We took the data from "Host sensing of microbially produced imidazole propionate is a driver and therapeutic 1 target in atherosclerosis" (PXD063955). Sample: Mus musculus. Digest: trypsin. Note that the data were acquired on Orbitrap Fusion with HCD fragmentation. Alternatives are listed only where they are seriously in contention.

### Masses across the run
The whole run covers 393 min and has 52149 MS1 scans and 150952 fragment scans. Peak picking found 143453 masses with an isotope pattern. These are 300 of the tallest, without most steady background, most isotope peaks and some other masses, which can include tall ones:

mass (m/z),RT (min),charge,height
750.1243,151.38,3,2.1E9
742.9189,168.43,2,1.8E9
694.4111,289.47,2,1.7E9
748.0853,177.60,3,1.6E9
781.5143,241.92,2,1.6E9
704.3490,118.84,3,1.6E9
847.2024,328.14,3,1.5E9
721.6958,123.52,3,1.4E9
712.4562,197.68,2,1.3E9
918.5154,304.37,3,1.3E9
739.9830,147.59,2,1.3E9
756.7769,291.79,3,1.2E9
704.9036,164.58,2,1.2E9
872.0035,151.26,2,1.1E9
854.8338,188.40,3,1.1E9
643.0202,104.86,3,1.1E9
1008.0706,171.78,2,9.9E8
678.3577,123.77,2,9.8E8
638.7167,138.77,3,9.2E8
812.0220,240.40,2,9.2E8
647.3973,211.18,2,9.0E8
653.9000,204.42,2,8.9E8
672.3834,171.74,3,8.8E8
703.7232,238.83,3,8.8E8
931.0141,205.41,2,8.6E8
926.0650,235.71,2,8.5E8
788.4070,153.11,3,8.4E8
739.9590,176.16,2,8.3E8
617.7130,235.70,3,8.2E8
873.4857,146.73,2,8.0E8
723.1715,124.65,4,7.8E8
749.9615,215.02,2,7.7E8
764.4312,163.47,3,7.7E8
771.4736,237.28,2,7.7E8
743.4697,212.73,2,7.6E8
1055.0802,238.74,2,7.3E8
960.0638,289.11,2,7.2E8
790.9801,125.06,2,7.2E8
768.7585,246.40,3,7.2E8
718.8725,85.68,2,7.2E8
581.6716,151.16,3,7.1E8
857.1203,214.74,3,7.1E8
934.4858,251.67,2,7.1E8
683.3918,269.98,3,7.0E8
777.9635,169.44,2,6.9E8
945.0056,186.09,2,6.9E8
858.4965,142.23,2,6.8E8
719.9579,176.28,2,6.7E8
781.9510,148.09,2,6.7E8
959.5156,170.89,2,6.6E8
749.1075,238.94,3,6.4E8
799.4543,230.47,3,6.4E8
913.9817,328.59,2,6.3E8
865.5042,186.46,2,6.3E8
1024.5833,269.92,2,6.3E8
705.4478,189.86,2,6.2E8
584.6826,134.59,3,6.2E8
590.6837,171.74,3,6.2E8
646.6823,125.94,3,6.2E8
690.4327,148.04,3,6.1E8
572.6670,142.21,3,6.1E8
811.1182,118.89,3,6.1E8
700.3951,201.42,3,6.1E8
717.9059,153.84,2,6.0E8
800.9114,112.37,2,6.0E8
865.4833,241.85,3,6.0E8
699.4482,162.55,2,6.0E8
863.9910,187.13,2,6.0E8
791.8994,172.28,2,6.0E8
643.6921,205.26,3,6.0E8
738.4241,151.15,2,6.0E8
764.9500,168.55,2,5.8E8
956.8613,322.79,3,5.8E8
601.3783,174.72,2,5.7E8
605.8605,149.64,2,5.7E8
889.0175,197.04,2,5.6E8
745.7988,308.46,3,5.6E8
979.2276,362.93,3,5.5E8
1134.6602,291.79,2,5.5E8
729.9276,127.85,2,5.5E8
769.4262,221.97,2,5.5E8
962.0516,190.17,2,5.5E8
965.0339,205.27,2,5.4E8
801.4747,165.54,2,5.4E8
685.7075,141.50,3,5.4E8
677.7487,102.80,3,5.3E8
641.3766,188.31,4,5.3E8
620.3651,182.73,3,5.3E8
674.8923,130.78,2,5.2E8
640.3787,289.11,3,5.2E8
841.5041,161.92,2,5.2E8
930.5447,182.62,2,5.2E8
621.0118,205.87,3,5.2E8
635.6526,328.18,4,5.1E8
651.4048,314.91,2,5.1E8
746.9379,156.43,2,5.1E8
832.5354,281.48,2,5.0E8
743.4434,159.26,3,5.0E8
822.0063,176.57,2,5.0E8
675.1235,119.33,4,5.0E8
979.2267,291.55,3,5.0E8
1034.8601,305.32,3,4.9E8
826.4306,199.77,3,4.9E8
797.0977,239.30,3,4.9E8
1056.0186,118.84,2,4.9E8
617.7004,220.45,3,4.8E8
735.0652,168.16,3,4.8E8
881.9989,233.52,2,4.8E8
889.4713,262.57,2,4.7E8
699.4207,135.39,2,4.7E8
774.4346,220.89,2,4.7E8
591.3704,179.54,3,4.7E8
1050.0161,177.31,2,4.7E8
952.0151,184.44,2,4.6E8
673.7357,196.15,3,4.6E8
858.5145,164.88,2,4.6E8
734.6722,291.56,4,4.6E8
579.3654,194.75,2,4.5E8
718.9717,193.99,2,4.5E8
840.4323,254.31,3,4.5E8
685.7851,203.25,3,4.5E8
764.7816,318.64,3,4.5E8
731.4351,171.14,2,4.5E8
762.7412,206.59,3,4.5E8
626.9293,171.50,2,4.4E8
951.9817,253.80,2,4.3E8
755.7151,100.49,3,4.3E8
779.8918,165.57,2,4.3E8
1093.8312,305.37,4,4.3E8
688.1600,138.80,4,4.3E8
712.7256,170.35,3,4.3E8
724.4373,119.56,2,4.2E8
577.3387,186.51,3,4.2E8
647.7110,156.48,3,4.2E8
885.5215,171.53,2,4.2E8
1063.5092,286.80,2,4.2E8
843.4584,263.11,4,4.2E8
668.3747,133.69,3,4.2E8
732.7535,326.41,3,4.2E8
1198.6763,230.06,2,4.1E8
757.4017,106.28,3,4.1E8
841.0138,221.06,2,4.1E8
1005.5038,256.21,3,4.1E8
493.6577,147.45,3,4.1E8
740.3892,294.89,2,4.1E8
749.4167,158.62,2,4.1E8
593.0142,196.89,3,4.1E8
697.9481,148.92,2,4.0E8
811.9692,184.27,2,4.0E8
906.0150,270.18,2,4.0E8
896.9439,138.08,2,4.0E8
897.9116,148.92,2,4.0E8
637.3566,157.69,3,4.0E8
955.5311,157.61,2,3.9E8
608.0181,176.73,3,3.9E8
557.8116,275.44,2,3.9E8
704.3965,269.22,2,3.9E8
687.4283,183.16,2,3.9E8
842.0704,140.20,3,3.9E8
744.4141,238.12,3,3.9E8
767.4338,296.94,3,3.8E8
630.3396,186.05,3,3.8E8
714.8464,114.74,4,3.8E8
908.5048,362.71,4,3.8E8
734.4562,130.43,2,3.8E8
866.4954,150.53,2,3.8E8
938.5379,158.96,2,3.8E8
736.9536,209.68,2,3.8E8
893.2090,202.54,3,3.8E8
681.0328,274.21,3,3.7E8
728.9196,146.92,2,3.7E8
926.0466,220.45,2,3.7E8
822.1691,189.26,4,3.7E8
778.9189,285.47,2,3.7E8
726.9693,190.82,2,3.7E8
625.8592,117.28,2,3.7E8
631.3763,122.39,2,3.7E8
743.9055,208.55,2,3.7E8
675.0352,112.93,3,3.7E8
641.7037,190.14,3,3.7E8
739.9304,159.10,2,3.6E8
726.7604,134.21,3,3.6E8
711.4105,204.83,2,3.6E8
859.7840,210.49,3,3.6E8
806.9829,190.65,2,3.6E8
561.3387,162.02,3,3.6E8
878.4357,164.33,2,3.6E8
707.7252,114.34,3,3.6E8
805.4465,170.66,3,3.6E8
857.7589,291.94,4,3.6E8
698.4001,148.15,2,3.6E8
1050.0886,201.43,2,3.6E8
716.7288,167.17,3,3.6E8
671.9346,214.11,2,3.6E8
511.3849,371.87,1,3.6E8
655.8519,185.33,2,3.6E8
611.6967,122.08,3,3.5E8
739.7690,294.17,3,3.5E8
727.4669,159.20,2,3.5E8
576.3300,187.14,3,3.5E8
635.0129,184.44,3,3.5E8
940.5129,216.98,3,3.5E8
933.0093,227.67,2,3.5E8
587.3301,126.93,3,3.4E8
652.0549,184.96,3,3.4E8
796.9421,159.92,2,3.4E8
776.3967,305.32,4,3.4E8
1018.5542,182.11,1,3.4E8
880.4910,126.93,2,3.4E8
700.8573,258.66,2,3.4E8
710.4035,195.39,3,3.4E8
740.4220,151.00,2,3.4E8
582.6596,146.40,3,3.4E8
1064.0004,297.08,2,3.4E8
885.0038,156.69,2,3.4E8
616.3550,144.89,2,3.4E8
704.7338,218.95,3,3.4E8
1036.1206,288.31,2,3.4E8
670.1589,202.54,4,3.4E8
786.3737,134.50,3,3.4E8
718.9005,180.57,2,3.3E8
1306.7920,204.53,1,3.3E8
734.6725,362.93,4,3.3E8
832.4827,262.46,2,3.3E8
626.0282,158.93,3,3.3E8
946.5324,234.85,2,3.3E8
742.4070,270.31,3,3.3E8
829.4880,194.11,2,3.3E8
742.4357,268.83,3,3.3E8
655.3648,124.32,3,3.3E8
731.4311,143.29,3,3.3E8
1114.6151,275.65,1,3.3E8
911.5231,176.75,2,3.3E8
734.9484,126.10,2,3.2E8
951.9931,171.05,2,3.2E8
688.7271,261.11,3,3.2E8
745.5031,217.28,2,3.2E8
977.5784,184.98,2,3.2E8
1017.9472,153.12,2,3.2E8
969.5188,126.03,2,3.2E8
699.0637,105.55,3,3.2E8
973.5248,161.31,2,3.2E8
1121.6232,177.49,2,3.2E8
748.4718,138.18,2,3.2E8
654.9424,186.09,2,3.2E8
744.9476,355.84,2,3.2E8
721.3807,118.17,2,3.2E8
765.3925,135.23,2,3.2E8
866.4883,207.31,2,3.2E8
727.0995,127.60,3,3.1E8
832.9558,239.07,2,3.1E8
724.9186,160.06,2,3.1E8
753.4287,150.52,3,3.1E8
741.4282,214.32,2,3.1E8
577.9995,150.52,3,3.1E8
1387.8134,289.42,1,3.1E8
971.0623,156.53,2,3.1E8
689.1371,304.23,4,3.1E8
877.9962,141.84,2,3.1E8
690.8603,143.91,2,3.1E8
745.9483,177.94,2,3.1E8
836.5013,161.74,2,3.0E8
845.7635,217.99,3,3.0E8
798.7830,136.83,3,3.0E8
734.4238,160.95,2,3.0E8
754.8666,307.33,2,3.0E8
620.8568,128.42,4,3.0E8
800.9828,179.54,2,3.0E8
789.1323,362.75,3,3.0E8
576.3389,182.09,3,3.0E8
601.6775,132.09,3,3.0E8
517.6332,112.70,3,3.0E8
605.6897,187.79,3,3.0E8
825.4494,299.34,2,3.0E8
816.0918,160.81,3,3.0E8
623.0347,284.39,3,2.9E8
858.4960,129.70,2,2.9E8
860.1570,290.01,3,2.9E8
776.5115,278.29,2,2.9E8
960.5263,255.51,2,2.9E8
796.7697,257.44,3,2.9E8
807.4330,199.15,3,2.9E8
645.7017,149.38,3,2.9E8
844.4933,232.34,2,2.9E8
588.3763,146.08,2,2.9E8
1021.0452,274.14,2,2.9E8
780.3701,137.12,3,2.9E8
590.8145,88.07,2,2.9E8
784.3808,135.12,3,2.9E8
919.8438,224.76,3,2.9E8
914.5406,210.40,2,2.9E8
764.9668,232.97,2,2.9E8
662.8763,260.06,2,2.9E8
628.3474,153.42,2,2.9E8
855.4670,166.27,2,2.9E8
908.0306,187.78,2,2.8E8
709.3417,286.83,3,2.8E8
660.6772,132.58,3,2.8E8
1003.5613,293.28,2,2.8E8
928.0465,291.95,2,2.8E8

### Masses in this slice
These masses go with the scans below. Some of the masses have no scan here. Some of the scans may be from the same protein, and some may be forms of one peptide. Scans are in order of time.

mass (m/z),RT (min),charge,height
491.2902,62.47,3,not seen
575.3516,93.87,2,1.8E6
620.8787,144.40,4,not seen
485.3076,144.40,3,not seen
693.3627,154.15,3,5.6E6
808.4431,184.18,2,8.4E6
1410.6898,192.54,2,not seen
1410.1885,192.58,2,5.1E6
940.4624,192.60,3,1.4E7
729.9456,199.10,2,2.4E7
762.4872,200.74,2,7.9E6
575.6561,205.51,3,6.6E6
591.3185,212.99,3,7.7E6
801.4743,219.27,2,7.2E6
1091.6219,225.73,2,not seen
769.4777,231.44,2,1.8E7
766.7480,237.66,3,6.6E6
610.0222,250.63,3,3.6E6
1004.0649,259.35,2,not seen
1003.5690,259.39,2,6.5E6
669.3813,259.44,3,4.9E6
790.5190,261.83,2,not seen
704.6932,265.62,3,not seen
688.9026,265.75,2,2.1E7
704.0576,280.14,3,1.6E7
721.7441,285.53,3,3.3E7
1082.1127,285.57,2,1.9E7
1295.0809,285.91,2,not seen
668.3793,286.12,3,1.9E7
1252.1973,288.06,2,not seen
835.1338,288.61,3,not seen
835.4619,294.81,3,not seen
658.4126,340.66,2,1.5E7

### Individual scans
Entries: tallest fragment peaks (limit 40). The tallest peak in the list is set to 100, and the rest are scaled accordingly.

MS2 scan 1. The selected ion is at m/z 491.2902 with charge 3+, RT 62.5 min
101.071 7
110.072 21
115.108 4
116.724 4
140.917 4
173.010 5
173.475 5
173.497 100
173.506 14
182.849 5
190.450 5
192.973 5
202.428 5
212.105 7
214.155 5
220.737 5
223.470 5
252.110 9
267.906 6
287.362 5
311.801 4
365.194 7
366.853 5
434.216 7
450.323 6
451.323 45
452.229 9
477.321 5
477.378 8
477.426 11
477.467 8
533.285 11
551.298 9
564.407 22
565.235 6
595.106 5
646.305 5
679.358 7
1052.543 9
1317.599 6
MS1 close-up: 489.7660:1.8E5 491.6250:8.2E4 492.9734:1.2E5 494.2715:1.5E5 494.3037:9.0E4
Shortlist:
* HNLSVQTQIK[+304.2071] (prob. 99%)
Peak labels:
y(1) 451.323
y(2) 564.407
imm(H) 110.072
b(5)-H2O 533.285
b(2) 252.110
b(5) 551.298
b(4) 452.229
imm(Q) 101.071
b(4)-H2O 434.216
b(6) 679.358
b(3) 365.194

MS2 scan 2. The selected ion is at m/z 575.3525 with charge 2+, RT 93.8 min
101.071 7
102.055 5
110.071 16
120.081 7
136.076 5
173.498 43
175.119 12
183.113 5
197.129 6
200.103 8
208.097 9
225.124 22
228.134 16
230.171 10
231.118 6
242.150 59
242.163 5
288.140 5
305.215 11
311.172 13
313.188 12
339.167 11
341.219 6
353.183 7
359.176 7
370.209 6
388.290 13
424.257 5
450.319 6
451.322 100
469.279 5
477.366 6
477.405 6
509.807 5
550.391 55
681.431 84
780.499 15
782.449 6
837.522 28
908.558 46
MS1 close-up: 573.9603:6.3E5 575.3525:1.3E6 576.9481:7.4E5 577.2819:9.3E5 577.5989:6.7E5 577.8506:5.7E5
Shortlist:
* LQAGVMVK[+304.2071] (prob. 99%)
Peak labels:
y(1) 451.322
y(3) 681.431
b(2) 242.150
y(2) 550.391
y(6) 908.558
y(5) 837.522
b(2)-NH3 225.124
internal AGV 228.134
y(4) 780.499
b(3) 313.188
cleaved tag 305.215
internal QA 200.103
b(4)-NH3 353.183
internal AGVM 359.176
imm(Q) 101.071
internal VM 231.118
b(4) 370.209
internal GVM 288.140
b(5) 469.279

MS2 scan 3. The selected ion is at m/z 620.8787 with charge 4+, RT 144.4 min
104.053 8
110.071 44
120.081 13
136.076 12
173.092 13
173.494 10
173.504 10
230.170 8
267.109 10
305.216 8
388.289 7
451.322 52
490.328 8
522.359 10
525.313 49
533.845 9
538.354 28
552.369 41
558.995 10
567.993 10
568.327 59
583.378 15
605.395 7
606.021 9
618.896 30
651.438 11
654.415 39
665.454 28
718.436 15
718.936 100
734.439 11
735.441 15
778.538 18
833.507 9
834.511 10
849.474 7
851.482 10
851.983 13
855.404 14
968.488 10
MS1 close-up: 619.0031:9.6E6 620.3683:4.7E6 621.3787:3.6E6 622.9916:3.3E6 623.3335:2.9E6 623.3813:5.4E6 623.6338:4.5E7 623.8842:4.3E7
Shortlist:
* [+304.2071]-K[+304.2071]LESVAAEHEILTK[+304.2071] (prob. 99%)
Peak labels:
b(8)(2+) 718.936
b(10)(3+) 568.327
y(1) 451.322
b(9)(3+) 525.313
imm(H) 110.071
y(2) 552.369
b(7)(2+) 654.415
b(6)(2+) 618.896
y(3) 665.454
y(4) 778.538
b(5)(2+) 583.378
b(10)(2+) 851.983
internal EH 267.109
b(4)(2+) 533.845
b(11)(3+) 606.021
cleaved tag 305.216
b(3)(2+) 490.328

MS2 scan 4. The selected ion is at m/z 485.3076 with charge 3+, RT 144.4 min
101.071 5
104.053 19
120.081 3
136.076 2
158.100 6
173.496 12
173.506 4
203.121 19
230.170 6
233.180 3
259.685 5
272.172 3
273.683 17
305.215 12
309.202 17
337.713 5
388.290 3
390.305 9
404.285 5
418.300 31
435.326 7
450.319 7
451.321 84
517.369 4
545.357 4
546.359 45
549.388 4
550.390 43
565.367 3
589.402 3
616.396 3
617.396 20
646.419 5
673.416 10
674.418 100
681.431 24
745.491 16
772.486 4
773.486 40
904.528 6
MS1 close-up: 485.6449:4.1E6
Against scan 2, this peptide measures about 304.21 Da heavier. The peaks in common include scan 2's y(1), y(2) and y(3). Moved by the same mass: that scan's b(2) to 546.359, b(3) to 617.396, b(4) to 674.418, b(5) to 773.486.
Shortlist:
* [+304.2071]-LQAGVMVK[+304.2071] (prob. 99%)
Peak labels:
b(4) 674.418
y(1) 451.321
b(2) 546.359
y(2) 550.390
b(5) 773.486
b(1) 418.300
y(3) 681.431
b(3) 617.396
imm(M) 104.053
a(5) 745.491
cleaved tag 305.215
a(1) 390.305
b(6) 904.528
a(4) 646.419
imm(Q) 101.071
a(3) 589.402

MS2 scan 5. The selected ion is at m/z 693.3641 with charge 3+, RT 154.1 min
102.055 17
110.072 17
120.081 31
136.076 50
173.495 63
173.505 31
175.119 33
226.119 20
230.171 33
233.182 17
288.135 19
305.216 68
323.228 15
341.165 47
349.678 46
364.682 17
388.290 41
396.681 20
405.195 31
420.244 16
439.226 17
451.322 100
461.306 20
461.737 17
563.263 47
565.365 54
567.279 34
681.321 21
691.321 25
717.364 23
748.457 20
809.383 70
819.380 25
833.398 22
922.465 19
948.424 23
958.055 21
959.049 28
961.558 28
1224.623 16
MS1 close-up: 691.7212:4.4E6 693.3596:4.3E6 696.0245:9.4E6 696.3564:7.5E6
Shortlist:
* [+304.2071]-DM[+15.9949]NQILDAYENK[+304.2071] (prob. 99%)
Peak labels:
y(1) 451.322
b(4) 809.383
cleaved tag 305.216
y(2) 565.365
imm(Y) 136.076
b(2) 567.279
b(3) 681.321
b(5) 922.465
imm(E) 102.055
b(1) 420.244

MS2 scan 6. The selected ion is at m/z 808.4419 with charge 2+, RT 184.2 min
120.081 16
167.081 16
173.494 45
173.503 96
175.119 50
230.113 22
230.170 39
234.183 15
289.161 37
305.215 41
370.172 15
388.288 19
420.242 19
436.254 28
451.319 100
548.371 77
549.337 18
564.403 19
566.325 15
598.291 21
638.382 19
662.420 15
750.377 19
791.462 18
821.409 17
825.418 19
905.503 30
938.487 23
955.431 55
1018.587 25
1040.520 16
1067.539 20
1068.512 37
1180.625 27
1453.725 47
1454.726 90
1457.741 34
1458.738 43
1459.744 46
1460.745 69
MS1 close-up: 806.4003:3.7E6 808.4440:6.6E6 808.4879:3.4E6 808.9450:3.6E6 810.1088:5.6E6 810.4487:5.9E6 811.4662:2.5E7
Shortlist:
* [+304.2071]-MILENIPNPDR (prob. 99%)
Peak labels:
y(1) 175.119
cleaved tag 305.215
b(5) 905.503
b(1) 436.254
y(10) 1180.625
b(6) 1018.587
y(5) 598.291
y(9) 1067.539
y(7) 825.418
b(4) 791.462
b(2) 549.337
y(3)-NH3 370.172
b(3) 662.420

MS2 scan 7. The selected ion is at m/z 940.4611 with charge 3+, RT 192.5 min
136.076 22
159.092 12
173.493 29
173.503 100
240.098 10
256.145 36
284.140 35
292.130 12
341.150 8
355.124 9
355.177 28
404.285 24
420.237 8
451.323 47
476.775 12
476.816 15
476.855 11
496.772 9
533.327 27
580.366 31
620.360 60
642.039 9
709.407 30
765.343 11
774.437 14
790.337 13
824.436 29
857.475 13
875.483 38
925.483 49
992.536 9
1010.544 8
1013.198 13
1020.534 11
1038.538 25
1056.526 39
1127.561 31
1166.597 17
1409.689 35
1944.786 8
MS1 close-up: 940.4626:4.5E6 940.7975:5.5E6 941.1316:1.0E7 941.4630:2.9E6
Shortlist:
* [+304.2071]-VESPGTYQQDPWAMTDEEK[+304.2071] (prob. 99%)
Peak labels:
b(3) 620.360
y(5) 925.483
y(1) 451.323
y(6) 1056.526
b(6) 875.483
internal PW-CO 256.145
internal PW 284.140
b(10) 1409.689
y(7) 1127.561
y(2) 580.366
y(3) 709.407
y(4) 824.436
internal PWA 355.177
b(2) 533.327
b(7) 1038.538
b(1) 404.285
imm(Y) 136.076
b(8) 1166.597
b(5) 774.437
b(6)-H2O 857.475
imm(W) 159.092
internal YQ 292.130
b(7)-H2O 1020.534

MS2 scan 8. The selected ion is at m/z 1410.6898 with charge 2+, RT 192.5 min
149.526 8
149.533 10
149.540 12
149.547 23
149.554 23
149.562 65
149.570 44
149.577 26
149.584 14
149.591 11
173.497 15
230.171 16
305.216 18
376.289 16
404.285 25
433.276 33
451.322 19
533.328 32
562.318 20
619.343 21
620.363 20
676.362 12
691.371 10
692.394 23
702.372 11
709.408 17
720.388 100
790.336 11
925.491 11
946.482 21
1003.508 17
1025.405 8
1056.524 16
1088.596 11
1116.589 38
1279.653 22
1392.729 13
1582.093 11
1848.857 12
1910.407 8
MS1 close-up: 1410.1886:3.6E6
Shortlist:
* [+304.2071]-VESPGTYQQDPWAMTDEEK[+304.2071] isolated at M+1 (prob. 85%)
Peak labels:
b(2) 533.328
b(1) 404.285
b(3) 620.363
y(1) 451.322
cleaved tag 305.216
y(3) 709.408
y(6) 1056.524
a(1) 376.289
y(5) 925.491

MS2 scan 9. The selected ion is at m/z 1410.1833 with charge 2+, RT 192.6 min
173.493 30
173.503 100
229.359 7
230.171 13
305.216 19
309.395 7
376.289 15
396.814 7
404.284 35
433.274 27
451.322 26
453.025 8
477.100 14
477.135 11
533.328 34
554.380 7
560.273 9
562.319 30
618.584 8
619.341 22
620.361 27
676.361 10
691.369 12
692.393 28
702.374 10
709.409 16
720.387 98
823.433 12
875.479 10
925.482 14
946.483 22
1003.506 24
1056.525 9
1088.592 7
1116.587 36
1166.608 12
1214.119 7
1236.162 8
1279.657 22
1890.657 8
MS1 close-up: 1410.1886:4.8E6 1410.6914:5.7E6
The same neutral mass as scan 7, at another charge and at about the same time. Recurring here: that scan's b(2), b(3), b(6), b(8), y(1), y(3), y(5) and y(6).
Shortlist:
* [+304.2071]-VESPGTYQQDPWAMTDEEK[+304.2071] (prob. 99%)
Peak labels:
b(1) 404.284
b(2) 533.328
b(3) 620.361
y(1) 451.322
cleaved tag 305.216
y(3) 709.409
a(1) 376.289
y(5) 925.482
b(8) 1166.608
b(6) 875.479
y(6) 1056.525

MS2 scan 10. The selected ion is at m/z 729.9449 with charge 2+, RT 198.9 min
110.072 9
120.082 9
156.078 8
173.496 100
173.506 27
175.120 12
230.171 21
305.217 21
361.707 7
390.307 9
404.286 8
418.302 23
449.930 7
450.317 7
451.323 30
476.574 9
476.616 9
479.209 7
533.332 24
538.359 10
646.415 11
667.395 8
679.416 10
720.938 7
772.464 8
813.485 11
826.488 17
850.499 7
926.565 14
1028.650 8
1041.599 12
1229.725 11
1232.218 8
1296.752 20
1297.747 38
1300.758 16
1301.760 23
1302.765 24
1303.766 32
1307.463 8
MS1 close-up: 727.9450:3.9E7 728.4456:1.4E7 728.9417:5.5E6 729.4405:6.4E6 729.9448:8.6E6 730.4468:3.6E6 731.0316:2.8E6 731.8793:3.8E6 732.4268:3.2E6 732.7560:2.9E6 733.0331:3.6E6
Shortlist:
* [+304.2071]-IDLGFGTK[+304.2071] (prob. 95%)
Peak labels:
y(1) 451.323
b(2) 533.332
b(1) 418.302
cleaved tag 305.217
y(6) 926.565
y(7) 1041.599
y(5) 813.485
b(3) 646.415
imm(F) 120.082
a(1) 390.307
b(5) 850.499
prec-H2O(2+) 720.938

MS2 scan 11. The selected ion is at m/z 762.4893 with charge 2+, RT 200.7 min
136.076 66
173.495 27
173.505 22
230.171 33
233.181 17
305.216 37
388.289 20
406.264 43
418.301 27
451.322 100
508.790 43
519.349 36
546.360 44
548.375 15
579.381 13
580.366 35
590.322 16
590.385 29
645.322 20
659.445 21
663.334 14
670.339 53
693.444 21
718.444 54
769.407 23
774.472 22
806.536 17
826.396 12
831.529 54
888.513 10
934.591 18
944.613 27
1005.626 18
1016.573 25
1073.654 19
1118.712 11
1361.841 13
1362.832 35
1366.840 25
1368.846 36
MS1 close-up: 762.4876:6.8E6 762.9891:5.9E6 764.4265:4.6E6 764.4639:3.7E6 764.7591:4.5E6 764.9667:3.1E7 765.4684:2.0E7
Shortlist:
* [+304.2071]-TIAQLIEK[+304.2071] (prob. 99%)
Peak labels:
y(1) 451.322
b(5) 831.529
b(4) 718.444
b(1) 406.264
cleaved tag 305.216
b(2) 519.349
y(2) 580.366
b(3) 590.385
b(6) 944.613
y(3) 693.444
b(7) 1073.654
y(5) 934.591
y(6) 1005.626
y(4) 806.536
y(7) 1118.712
Looks chimeric with: [+304.2071]-LQLDNQYAVLENQK[+304.2071], charge 3, m/z 762.10; its peaks: b(2) 546.360, y(2) 579.381, b(3) 659.445, b(4) 774.472, b(5) 888.513, b(6) 1016.573

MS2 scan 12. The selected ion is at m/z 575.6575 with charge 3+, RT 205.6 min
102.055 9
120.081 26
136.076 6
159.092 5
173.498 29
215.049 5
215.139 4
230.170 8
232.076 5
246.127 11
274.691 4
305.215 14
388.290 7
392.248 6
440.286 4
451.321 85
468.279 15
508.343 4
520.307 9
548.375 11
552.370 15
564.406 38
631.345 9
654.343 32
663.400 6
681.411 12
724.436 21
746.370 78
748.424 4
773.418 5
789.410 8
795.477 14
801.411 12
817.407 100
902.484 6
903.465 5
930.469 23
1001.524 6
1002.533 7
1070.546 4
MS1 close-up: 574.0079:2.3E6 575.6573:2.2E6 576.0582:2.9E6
Shortlist:
* [+304.2071]-YYDAIAC[+57.0215]LK[+304.2071] (prob. 99%)
Peak labels:
b(4) 817.407
y(1) 451.321
b(3) 746.370
y(2) 564.406
y(3) 724.436
b(1) 468.279
y(4) 795.477
cleaved tag 305.215
b(2) 631.345
a(4) 789.410
b(6) iso1 1002.533
b(6) 1001.524
imm(Y) 136.076
internal AC[+57.0215] 232.076
a(1) 440.286

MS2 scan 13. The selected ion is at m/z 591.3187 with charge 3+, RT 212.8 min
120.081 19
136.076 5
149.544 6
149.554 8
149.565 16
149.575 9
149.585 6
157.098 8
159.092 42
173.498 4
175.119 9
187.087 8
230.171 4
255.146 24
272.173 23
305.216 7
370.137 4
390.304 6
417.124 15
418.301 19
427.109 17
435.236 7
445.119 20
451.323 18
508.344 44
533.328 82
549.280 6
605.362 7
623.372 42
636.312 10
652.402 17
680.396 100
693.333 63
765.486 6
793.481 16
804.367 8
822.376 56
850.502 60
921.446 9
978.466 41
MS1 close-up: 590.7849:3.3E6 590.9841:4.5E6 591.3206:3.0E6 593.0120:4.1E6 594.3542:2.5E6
Shortlist: unidentified
A peptide near this m/z would explain some peaks: [+304.2071]-LDFIGVEGSNYPR, charge 3, m/z 590.98; its peaks: y(1) 175.119, y(2) 272.173, y(3) 435.236, b(2) 533.328, y(4) 549.280, y(5) 636.312, b(3) 680.396, y(6) 693.333, b(4) 793.481, y(7) 822.376, b(5) 850.502, y(8) 921.446, y(9) 978.466

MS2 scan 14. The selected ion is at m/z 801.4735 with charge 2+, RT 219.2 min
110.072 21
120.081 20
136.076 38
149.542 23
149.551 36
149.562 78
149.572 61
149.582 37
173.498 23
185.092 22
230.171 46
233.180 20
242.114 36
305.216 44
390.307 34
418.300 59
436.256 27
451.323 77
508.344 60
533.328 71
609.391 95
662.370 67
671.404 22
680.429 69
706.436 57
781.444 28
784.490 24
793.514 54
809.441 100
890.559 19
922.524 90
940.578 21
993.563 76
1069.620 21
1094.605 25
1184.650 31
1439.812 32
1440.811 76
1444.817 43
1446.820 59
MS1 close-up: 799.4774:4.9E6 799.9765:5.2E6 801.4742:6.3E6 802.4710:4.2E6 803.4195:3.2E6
Shortlist:
* [+304.2071]-IDEFLATGK[+304.2071] (prob. 99%)
Peak labels:
b(4) 809.441
y(3) 609.391
b(5) 922.524
y(1) 451.323
b(6) 993.563
b(2) 533.328
y(4) 680.429
b(3) 662.370
y(2) 508.344
b(1) 418.300
y(5) 793.514
cleaved tag 305.216
a(1) 390.307
y(8) 1184.650
a(4) 781.444
b(7) 1094.605
y(6) 940.578
y(7) 1069.620
imm(F) 120.081

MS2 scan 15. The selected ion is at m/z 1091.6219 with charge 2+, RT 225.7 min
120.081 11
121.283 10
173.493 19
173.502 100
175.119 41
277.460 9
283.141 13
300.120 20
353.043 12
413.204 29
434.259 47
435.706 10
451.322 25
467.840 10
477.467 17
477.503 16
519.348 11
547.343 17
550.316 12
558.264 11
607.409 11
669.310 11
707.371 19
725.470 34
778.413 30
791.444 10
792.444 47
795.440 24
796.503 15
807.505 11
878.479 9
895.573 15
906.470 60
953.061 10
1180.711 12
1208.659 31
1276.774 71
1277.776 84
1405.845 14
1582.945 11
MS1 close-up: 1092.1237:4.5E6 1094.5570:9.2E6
Shortlist:
* [+304.2071]-ELC[+57.0215]AQPGQVVAPGALLVR (prob. 99%)
Peak labels:
y(13) iso1 1277.776
y(13) 1276.774
b(5) 906.470
b(1) 434.259
y(1) 175.119
y(7) 725.470
b(4) 778.413
b(3) 707.371
b(2) 547.343
y(8) 796.503
y(9) 895.573
internal QPG 283.141
a(2) 519.348
a(5) 878.479

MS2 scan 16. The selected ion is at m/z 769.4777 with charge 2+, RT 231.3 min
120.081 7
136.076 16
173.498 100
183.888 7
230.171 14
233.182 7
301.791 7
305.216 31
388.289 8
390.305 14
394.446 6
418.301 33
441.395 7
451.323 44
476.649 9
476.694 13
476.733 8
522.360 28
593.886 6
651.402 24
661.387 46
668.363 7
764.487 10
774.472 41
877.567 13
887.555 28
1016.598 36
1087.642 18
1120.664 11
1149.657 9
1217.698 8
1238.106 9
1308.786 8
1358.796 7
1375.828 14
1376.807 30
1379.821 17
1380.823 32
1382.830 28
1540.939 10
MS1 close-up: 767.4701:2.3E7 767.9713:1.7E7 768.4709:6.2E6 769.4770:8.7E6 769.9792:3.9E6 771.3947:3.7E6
Shortlist:
* [+304.2071]-LQDLLEAK[+304.2071] (prob. 99%)
Peak labels:
b(3) 661.387
y(1) 451.323
b(4) 774.472
b(6) 1016.598
b(1) 418.301
cleaved tag 305.216
b(5) 887.555
y(2) 522.360
y(3) 651.402
b(7) 1087.642
a(1) 390.305
y(5) 877.567
y(7) 1120.664
y(4) 764.487

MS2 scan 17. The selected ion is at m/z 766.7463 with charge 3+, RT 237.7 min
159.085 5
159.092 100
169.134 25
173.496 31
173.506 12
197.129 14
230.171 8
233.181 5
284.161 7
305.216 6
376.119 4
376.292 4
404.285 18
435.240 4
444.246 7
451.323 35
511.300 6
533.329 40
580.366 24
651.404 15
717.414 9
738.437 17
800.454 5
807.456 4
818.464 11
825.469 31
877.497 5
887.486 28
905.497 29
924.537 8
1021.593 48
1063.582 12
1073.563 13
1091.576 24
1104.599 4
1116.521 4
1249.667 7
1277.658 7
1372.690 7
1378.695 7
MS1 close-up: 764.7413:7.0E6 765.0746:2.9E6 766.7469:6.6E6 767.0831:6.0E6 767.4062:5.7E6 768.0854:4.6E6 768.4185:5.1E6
Shortlist:
* [+304.2071]-VEPSTSWWPVSSAEK[+304.2071] (prob. 99%)
Peak labels:
imm(W) 159.092
y(7) 1021.593
b(2) 533.329
y(1) 451.323
y(5) 825.469
b(6) 905.497
b(6)-H2O 887.486
internal PV-CO 169.134
y(2) 580.366
b(7) 1091.576
b(1) 404.285
y(4) 738.437
y(3) 651.404
internal PV 197.129
b(7)-H2O 1073.563
a(7) 1063.582
b(5) 818.464
b(4) 717.414
y(6) 924.537
b(8) 1277.658
internal PVS 284.161
a(8) 1249.667
cleaved tag 305.216
y(7)(2+) 511.300
b(5)-H2O 800.454
a(6) 877.497
y(5)-H2O 807.456
a(1) 376.292

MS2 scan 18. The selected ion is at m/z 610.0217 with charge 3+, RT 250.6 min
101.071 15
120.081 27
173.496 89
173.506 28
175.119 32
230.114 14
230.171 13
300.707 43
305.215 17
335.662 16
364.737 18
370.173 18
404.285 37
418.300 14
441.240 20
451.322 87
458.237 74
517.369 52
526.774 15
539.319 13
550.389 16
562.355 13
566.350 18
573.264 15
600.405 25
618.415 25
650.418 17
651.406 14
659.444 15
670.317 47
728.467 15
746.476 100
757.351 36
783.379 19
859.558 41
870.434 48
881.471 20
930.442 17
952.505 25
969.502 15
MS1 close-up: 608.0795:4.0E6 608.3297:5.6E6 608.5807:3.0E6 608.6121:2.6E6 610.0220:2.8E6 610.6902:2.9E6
Shortlist:
* [+304.2071]-VLTQLVLSPDAPDR (prob. 99%)
Peak labels:
b(4) 746.476
y(4) 458.237
b(2) 517.369
y(8) 870.434
y(6) 670.317
b(5) 859.558
b(1) 404.285
y(7) 757.351
y(1) 175.119
b(3)-H2O 600.405
b(3) 618.415
y(3)-NH3 370.173
cleaved tag 305.215
y(6)(2+) 335.662
y(5) 573.264
y(9) 969.502
imm(Q) 101.071
b(4)-H2O 728.467
internal TQ 230.114

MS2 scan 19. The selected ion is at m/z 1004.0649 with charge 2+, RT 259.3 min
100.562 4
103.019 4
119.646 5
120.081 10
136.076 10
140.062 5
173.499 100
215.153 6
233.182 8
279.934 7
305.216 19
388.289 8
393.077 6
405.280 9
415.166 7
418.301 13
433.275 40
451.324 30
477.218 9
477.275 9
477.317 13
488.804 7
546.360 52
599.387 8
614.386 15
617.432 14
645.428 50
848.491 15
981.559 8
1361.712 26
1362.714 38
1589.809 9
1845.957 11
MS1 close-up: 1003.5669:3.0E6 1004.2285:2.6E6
Shortlist:
* [+304.2071]-QLVPGMEVSFYK[+304.2071] isolated at M+1 (prob. 99%)
Peak labels:
b(2) 546.360
b(3) 645.428
b(1) 433.275
y(9) iso1 1362.714
y(1) 451.324
y(9) 1361.712
cleaved tag 305.216
y(4) 848.491
y(2) 614.386
a(3) 617.432
imm(F) 120.081
imm(Y) 136.076
a(1) 405.280
internal PGME 415.166

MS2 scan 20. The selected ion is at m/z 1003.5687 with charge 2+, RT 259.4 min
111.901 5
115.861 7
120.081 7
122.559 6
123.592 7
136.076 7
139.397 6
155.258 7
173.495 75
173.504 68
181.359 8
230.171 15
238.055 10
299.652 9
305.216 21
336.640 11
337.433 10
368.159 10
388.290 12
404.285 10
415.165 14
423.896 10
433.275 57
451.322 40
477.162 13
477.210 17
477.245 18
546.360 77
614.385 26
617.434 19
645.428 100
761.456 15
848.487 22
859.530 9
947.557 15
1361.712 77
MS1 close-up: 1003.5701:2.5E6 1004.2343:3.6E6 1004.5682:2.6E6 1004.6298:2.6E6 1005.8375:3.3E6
Shortlist:
* [+304.2071]-QLVPGMEVSFYK[+304.2071] (prob. 99%)
Peak labels:
b(3) 645.428
b(2) 546.360
y(9) 1361.712
b(1) 433.275
y(1) 451.322
y(2) 614.385
y(4) 848.487
cleaved tag 305.216
a(3) 617.434
y(3) 761.456
y(5) 947.557
internal PGME 415.165
imm(Y) 136.076
imm(F) 120.081

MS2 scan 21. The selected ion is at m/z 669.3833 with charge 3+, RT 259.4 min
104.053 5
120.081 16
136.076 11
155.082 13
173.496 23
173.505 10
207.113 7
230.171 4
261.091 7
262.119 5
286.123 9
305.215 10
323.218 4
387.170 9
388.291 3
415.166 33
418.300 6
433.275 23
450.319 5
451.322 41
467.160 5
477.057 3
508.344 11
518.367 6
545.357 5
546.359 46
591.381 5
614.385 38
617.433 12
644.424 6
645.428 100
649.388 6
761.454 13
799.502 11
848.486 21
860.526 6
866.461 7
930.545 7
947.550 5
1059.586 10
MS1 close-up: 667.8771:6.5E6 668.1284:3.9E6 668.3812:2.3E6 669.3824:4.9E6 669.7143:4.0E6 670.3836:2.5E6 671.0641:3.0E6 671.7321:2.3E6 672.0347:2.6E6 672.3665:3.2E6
The same neutral mass as scan 20, in a different charge state and at about the same time. The peaks in common include scan 20's b(1), b(2), b(3), y(1), y(2), y(3), y(4) and y(5).
Shortlist:
* [+304.2071]-QLVPGMEVSFYK[+304.2071] (prob. 99%)
Peak labels:
b(3) 645.428
b(2) 546.359
y(1) 451.322
y(2) 614.385
internal PGME 415.166
b(1) 433.275
y(4) 848.486
imm(F) 120.081
y(3) 761.454
internal PG 155.082
a(3) 617.433
b(5) 799.502
imm(Y) 136.076
b(7) 1059.586
cleaved tag 305.215
internal PGM 286.123
b(6) 930.545
internal ME 261.091
a(2) 518.367
y(5) 947.550
imm(M) 104.053

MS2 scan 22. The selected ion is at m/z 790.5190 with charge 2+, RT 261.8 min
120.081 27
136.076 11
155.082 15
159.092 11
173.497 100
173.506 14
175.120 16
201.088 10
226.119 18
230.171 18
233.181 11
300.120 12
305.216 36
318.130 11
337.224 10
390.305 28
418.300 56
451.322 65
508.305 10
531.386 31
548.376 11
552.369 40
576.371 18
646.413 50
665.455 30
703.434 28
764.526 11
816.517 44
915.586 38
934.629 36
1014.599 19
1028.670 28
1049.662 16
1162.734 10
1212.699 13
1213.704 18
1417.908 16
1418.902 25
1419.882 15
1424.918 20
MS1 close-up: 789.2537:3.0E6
Shortlist:
* [+304.2071]-LIDGIVLTK[+304.2071] (prob. 99%)
Peak labels:
y(1) 451.322
b(1) 418.300
b(3) 646.413
b(5) 816.517
y(2) 552.369
b(6) 915.586
y(6) 934.629
cleaved tag 305.216
b(2) 531.386
y(3) 665.455
b(7) 1028.670
b(4) 703.434
a(1) 390.305
y(7) 1049.662
y(4) 764.526
y(8) 1162.734

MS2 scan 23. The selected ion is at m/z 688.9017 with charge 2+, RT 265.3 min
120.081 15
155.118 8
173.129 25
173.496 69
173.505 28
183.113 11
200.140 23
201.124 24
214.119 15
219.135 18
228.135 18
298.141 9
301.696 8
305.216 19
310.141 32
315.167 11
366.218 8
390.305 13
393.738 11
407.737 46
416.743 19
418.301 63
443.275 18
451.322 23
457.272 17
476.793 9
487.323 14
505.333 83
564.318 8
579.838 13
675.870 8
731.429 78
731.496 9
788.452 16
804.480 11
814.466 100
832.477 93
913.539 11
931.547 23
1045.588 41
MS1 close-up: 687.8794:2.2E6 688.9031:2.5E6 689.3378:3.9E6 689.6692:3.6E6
Shortlist:
* [+304.2071]-ISPETVNLSI (prob. 99%)
Peak labels:
b(5)-H2O 814.466
b(5) 832.477
b(2) 505.333
b(4) 731.429
b(1) 418.301
b(7) 1045.588
y(2)-H2O 201.124
internal NL-CO 200.140
b(6) 931.547
cleaved tag 305.216
internal NL 228.135
y(2) 219.135
internal VN 214.119
b(2)-H2O 487.323
a(1) 390.305
internal TVN 315.167
a(5) 804.480
b(6)-H2O 913.539

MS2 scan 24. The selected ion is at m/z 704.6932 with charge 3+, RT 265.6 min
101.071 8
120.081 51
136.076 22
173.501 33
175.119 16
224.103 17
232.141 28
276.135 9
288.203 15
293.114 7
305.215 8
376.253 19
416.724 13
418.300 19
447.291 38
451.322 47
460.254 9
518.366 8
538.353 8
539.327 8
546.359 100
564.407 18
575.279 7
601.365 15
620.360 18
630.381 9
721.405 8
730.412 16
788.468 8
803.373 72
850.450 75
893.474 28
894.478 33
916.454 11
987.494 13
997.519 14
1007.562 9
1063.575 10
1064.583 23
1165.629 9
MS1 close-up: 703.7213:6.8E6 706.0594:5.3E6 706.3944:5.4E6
Shortlist:
* [+304.2071]-ISDTEFQALPMDLDGR (prob. 99%)
Peak labels:
b(5) 850.450
y(7) 803.373
imm(F) 120.081
y(2) 232.141
b(1) 418.300
b(3) 620.360
y(1) 175.119
b(6) 997.519
y(9) 987.494
y(8) 916.454
y(4) 460.254
cleaved tag 305.215
imm(Q) 101.071
b(4) 721.405
y(5) 575.279
Looks chimeric with: [+304.2071]-AAVPSGASTGIYEALELR, charge 3, m/z 703.72; its peaks: y(2) 288.203, b(2) 447.291, b(3) 546.359, y(5) 601.365, y(6) 730.412, y(7) 893.474, y(9) 1063.575

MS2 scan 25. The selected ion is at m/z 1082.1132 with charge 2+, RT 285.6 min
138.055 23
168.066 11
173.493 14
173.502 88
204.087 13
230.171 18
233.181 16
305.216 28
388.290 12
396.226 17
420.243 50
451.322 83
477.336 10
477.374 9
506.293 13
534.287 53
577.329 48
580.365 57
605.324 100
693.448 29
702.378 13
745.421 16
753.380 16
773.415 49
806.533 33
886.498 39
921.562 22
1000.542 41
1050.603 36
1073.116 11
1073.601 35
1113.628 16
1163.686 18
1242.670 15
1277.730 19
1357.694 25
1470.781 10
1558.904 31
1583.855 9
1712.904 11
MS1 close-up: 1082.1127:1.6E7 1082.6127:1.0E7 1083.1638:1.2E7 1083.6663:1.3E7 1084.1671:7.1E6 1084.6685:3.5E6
Shortlist:
* [+304.2071]-DNAPALNIEDLIEK[+304.2071] (prob. 99%)
Peak labels:
b(3) 605.324
y(1) 451.322
y(2) 580.365
b(2) 534.287
b(1) 420.243
b(5) 773.415
a(3) 577.329
b(7) 1000.542
b(6) 886.498
y(6) 1050.603
prec-NH3(2+) 1073.601
y(4) 806.533
y(11) 1558.904
y(3) 693.448
cleaved tag 305.216
b(10) 1357.694
y(5) 921.562
y(8) 1277.730
y(7) 1163.686
internal PALN 396.226
a(5) 745.421
b(8) 1113.628
b(9) 1242.670
a(2) 506.293
b(4) 702.378
prec-H2O(2+) 1073.116
b(13) 1712.904
b(11) 1470.781
b(12) 1583.855

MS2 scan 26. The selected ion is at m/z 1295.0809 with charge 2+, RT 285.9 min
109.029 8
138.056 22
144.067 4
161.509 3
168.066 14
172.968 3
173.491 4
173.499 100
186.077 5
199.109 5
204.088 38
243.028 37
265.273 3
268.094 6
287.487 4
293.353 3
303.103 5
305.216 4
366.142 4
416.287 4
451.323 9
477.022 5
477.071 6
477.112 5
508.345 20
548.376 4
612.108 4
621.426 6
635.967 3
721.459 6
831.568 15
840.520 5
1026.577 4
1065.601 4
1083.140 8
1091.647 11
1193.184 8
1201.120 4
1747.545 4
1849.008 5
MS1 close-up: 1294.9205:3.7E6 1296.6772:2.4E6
Shortlist:
* [+42.0106]-MESSEPEPTEDASMDAFLEK[+304.2071] (prob. 60%)
Peak labels:
y(1) 451.323
b(2) 303.103
y(4) 840.520
y(6) 1026.577
cleaved tag 305.216

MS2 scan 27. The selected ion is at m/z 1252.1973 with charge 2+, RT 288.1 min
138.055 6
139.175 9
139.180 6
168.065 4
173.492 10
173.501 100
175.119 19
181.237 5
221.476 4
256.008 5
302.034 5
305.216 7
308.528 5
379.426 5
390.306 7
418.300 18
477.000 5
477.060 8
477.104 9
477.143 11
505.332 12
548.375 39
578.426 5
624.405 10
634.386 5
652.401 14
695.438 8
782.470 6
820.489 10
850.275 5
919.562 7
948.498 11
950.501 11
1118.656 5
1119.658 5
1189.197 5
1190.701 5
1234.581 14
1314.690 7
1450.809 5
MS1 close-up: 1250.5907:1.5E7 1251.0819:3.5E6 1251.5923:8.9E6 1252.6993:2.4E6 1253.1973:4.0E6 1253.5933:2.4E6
Shortlist:
* [+304.2071]-ISFPAVQAAPSFSNSFPK[+304.2071] (prob. 99%)
Peak labels:
y(2) 548.375
b(1) 418.300
b(3) 652.401
b(2) 505.332
b(5) 820.489
a(3) 624.405
y(3) 695.438
b(6) 919.562
y(9) 1314.690
cleaved tag 305.216
a(1) 390.306
y(4) 782.470
b(8) iso1 1119.658
b(8) 1118.656
b(3)-H2O 634.386

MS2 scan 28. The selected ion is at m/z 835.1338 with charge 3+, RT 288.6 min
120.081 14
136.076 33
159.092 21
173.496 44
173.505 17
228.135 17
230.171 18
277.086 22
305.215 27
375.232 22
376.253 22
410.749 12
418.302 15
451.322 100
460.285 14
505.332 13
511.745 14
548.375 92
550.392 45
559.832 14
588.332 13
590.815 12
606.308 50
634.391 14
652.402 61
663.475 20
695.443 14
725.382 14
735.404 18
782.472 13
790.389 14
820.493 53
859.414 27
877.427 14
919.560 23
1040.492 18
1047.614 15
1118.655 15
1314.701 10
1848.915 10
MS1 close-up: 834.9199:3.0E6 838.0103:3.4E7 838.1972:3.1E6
Same neutral mass as scan 27, in a different charge state. Recurring here: that scan's b(3), b(5), b(6), b(8), y(2), y(3), y(4) and y(9).
Shortlist:
* [+304.2071]-ISFPAVQAAPSFSNSFPK[+304.2071] (prob. 99%)
Peak labels:
y(1) 451.322
y(2) 548.375
b(3) 652.402
b(5) 820.493
cleaved tag 305.215
b(6) 919.560
internal VQ 228.135
b(1) 418.302
b(7) 1047.614
b(8) 1118.655
y(3) 695.443
imm(F) 120.081
b(3)-H2O 634.391
b(2) 505.332
y(4) 782.472
y(9) 1314.701

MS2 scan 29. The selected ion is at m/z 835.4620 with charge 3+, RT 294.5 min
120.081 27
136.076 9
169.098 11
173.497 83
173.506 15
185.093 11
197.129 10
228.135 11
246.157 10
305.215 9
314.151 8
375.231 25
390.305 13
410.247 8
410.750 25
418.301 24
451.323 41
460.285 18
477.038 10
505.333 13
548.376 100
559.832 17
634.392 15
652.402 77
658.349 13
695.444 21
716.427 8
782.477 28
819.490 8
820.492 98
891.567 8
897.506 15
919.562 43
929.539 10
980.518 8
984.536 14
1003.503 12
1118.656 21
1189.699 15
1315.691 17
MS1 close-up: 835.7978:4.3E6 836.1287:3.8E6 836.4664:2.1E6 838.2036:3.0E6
Compared with scan 27, the neutral mass is about 0.98 Da heavier. Recurring here: that scan's b(2), b(3), b(5), b(6), b(8), y(2), y(3) and y(4). Shifted by that mass: scan 27's y(9) to 1315.691.
Shortlist:
* [+304.2071]-ISFPAVQAAPSFSN[+0.9840]SFPK[+304.2071] (prob. 99%)
Peak labels:
y(2) 548.376
b(5) 820.492
b(3) 652.402
b(6) 919.562
y(1) 451.323
y(4) 782.477
imm(F) 120.081
b(1) 418.301
y(3) 695.444
b(8) 1118.656
y(9) 1315.691
y(5) 897.506
b(9) 1189.699
b(3)-H2O 634.392
y(6) 984.536
y(9)(2+) 658.349
a(1) 390.305
b(2) 505.333
internal PS 185.093
internal VQ 228.135
internal PA 169.098
cleaved tag 305.215
a(6) 891.567

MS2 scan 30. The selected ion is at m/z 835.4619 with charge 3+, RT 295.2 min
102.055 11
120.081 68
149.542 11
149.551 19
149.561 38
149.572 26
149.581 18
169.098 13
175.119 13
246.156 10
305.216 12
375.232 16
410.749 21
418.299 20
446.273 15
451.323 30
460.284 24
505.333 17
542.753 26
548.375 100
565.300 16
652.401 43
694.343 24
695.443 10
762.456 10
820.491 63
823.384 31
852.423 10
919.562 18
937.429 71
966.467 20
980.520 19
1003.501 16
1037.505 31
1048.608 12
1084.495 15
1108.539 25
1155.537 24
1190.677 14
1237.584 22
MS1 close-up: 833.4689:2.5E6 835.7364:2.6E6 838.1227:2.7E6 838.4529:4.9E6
Same precursor as scan 29. A modification may sit on another residue here, which would move the fragments between the two sites. Recurring here: that scan's b(1), b(2), b(3), b(5), b(6), y(1), y(2) and y(3).
Shortlist:
* [+304.2071]-ISFPAVQ[+0.9840]AAPSFSNSFPK[+304.2071] (prob. 99%)
Peak labels:
y(2) 548.375
imm(F) 120.081
b(5) 820.491
b(3) 652.401
y(1) 451.323
b(1) 418.299
b(6) 919.562
b(2) 505.333
b(9) 1190.677
b(7) 1048.608
cleaved tag 305.216
y(3) 695.443

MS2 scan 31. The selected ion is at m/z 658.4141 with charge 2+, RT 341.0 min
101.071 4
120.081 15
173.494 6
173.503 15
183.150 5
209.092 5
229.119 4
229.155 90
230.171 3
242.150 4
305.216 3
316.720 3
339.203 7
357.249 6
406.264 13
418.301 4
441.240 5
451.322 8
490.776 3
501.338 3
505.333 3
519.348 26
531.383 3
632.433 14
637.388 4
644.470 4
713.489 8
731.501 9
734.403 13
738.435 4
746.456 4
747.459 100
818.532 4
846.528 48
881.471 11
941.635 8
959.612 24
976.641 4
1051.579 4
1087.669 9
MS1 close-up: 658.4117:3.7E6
Shortlist:
* [+304.2071]-TLIDVLQPL (prob. 99%)
Peak labels:
b(4) 747.459
y(2) 229.155
b(5) 846.528
b(2) 519.348
b(6) 959.612
b(3) 632.433
b(1) 406.264
b(7) 1087.669
y(3)-H2O 339.203
internal LQ 242.150
a(5) 818.532
imm(Q) 101.071
internal ID 229.119
b(2)-H2O 501.338
cleaved tag 305.216

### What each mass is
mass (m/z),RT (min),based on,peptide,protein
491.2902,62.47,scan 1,HNLSVQTQIK[+304.2071],Cip2a
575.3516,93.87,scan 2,LQAGVMVK[+304.2071],Cip2a
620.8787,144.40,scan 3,[+304.2071]-K[+304.2071]LESVAAEHEILTK[+304.2071],Cip2a
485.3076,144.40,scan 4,[+304.2071]-LQAGVMVK[+304.2071],Cip2a
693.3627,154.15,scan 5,[+304.2071]-DM[+15.9949]NQILDAYENK[+304.2071],Wars1
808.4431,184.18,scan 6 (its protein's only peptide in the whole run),[+304.2071]-MILENIPNPDR,Naa35 (rests on one peptide)
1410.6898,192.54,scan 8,[+304.2071]-VESPGTYQQDPWAMTDEEK[+304.2071] isolated at M+1,Aip
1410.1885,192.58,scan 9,[+304.2071]-VESPGTYQQDPWAMTDEEK[+304.2071],Aip
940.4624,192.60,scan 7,[+304.2071]-VESPGTYQQDPWAMTDEEK[+304.2071],Aip
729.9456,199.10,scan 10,[+304.2071]-IDLGFGTK[+304.2071],Cip2a
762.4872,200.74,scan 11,[+304.2071]-TIAQLIEK[+304.2071],Cip2a
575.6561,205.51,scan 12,[+304.2071]-YYDAIAC[+57.0215]LK[+304.2071],Aip
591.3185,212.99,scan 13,unknown,-
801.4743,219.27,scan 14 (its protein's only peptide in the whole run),[+304.2071]-IDEFLATGK[+304.2071],Polb (rests on one peptide)
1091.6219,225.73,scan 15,[+304.2071]-ELC[+57.0215]AQPGQVVAPGALLVR,Ctdp1
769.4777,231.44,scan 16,[+304.2071]-LQDLLEAK[+304.2071],Cip2a
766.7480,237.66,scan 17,[+304.2071]-VEPSTSWWPVSSAEK[+304.2071],Itga7
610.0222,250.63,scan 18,[+304.2071]-VLTQLVLSPDAPDR,Ctdp1
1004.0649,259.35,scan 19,[+304.2071]-QLVPGMEVSFYK[+304.2071] isolated at M+1,Cip2a
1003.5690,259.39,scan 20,[+304.2071]-QLVPGMEVSFYK[+304.2071],Cip2a
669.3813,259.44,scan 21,[+304.2071]-QLVPGMEVSFYK[+304.2071],Cip2a
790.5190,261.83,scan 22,[+304.2071]-LIDGIVLTK[+304.2071],Srpra
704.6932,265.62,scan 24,[+304.2071]-ISDTEFQALPMDLDGR,Itga7
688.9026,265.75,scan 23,[+304.2071]-ISPETVNLSI,Cip2a
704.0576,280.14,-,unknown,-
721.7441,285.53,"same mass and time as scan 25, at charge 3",[+304.2071]-DNAPALNIEDLIEK[+304.2071],Cip2a
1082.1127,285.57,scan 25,[+304.2071]-DNAPALNIEDLIEK[+304.2071],Cip2a
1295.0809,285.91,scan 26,[+42.0106]-MESSEPEPTEDASMDAFLEK[+304.2071] (uncertain),"Ttc4, if the peptide is right"
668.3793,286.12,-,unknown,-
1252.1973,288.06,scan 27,[+304.2071]-ISFPAVQAAPSFSNSFPK[+304.2071],Wars1
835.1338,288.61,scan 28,[+304.2071]-ISFPAVQAAPSFSNSFPK[+304.2071],Wars1
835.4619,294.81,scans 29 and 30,[+304.2071]-ISFPAVQAAPSFSN[+0.9840]SFPK[+304.2071],Wars1
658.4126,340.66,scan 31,[+304.2071]-TLIDVLQPL,Wars1

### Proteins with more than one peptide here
- Scans 1, 2, 3, 4, 10, 11, 16, 19, 20, 21, 23 and 25: 9 peptides of Protein CIP2A (Cip2a, Q8BWY9). These scans cover residues 174-183, 459-466, 492-503, 592-613, 642-649, 718-731, 778-785 and 898-907 of its 907 residues.
- Scans 5, 27, 28, 29, 30 and 31: 3 peptides of Tryptophan--tRNA ligase, cytoplasmic (Wars1, P32921). These scans cover residues 146-157, 282-299 and 437-445 of its 481 residues.
- Scans 7, 8, 9 and 12: 2 peptides of AH receptor-interacting protein (Aip, O08915). These scans cover residues 157-175 and 202-210 of its 330 residues.
- Scans 15 and 18: 2 peptides of RNA polymerase II subunit A C-terminal domain phosphatase (Ctdp1, Q7TSG2). These scans cover residues 93-110 and 657-670 of its 960 residues.
- Scans 17 and 24: 2 peptides of Integrin alpha-7 (Itga7, Q61738). These scans cover residues 702-717 and 972-986 of its 1179 residues.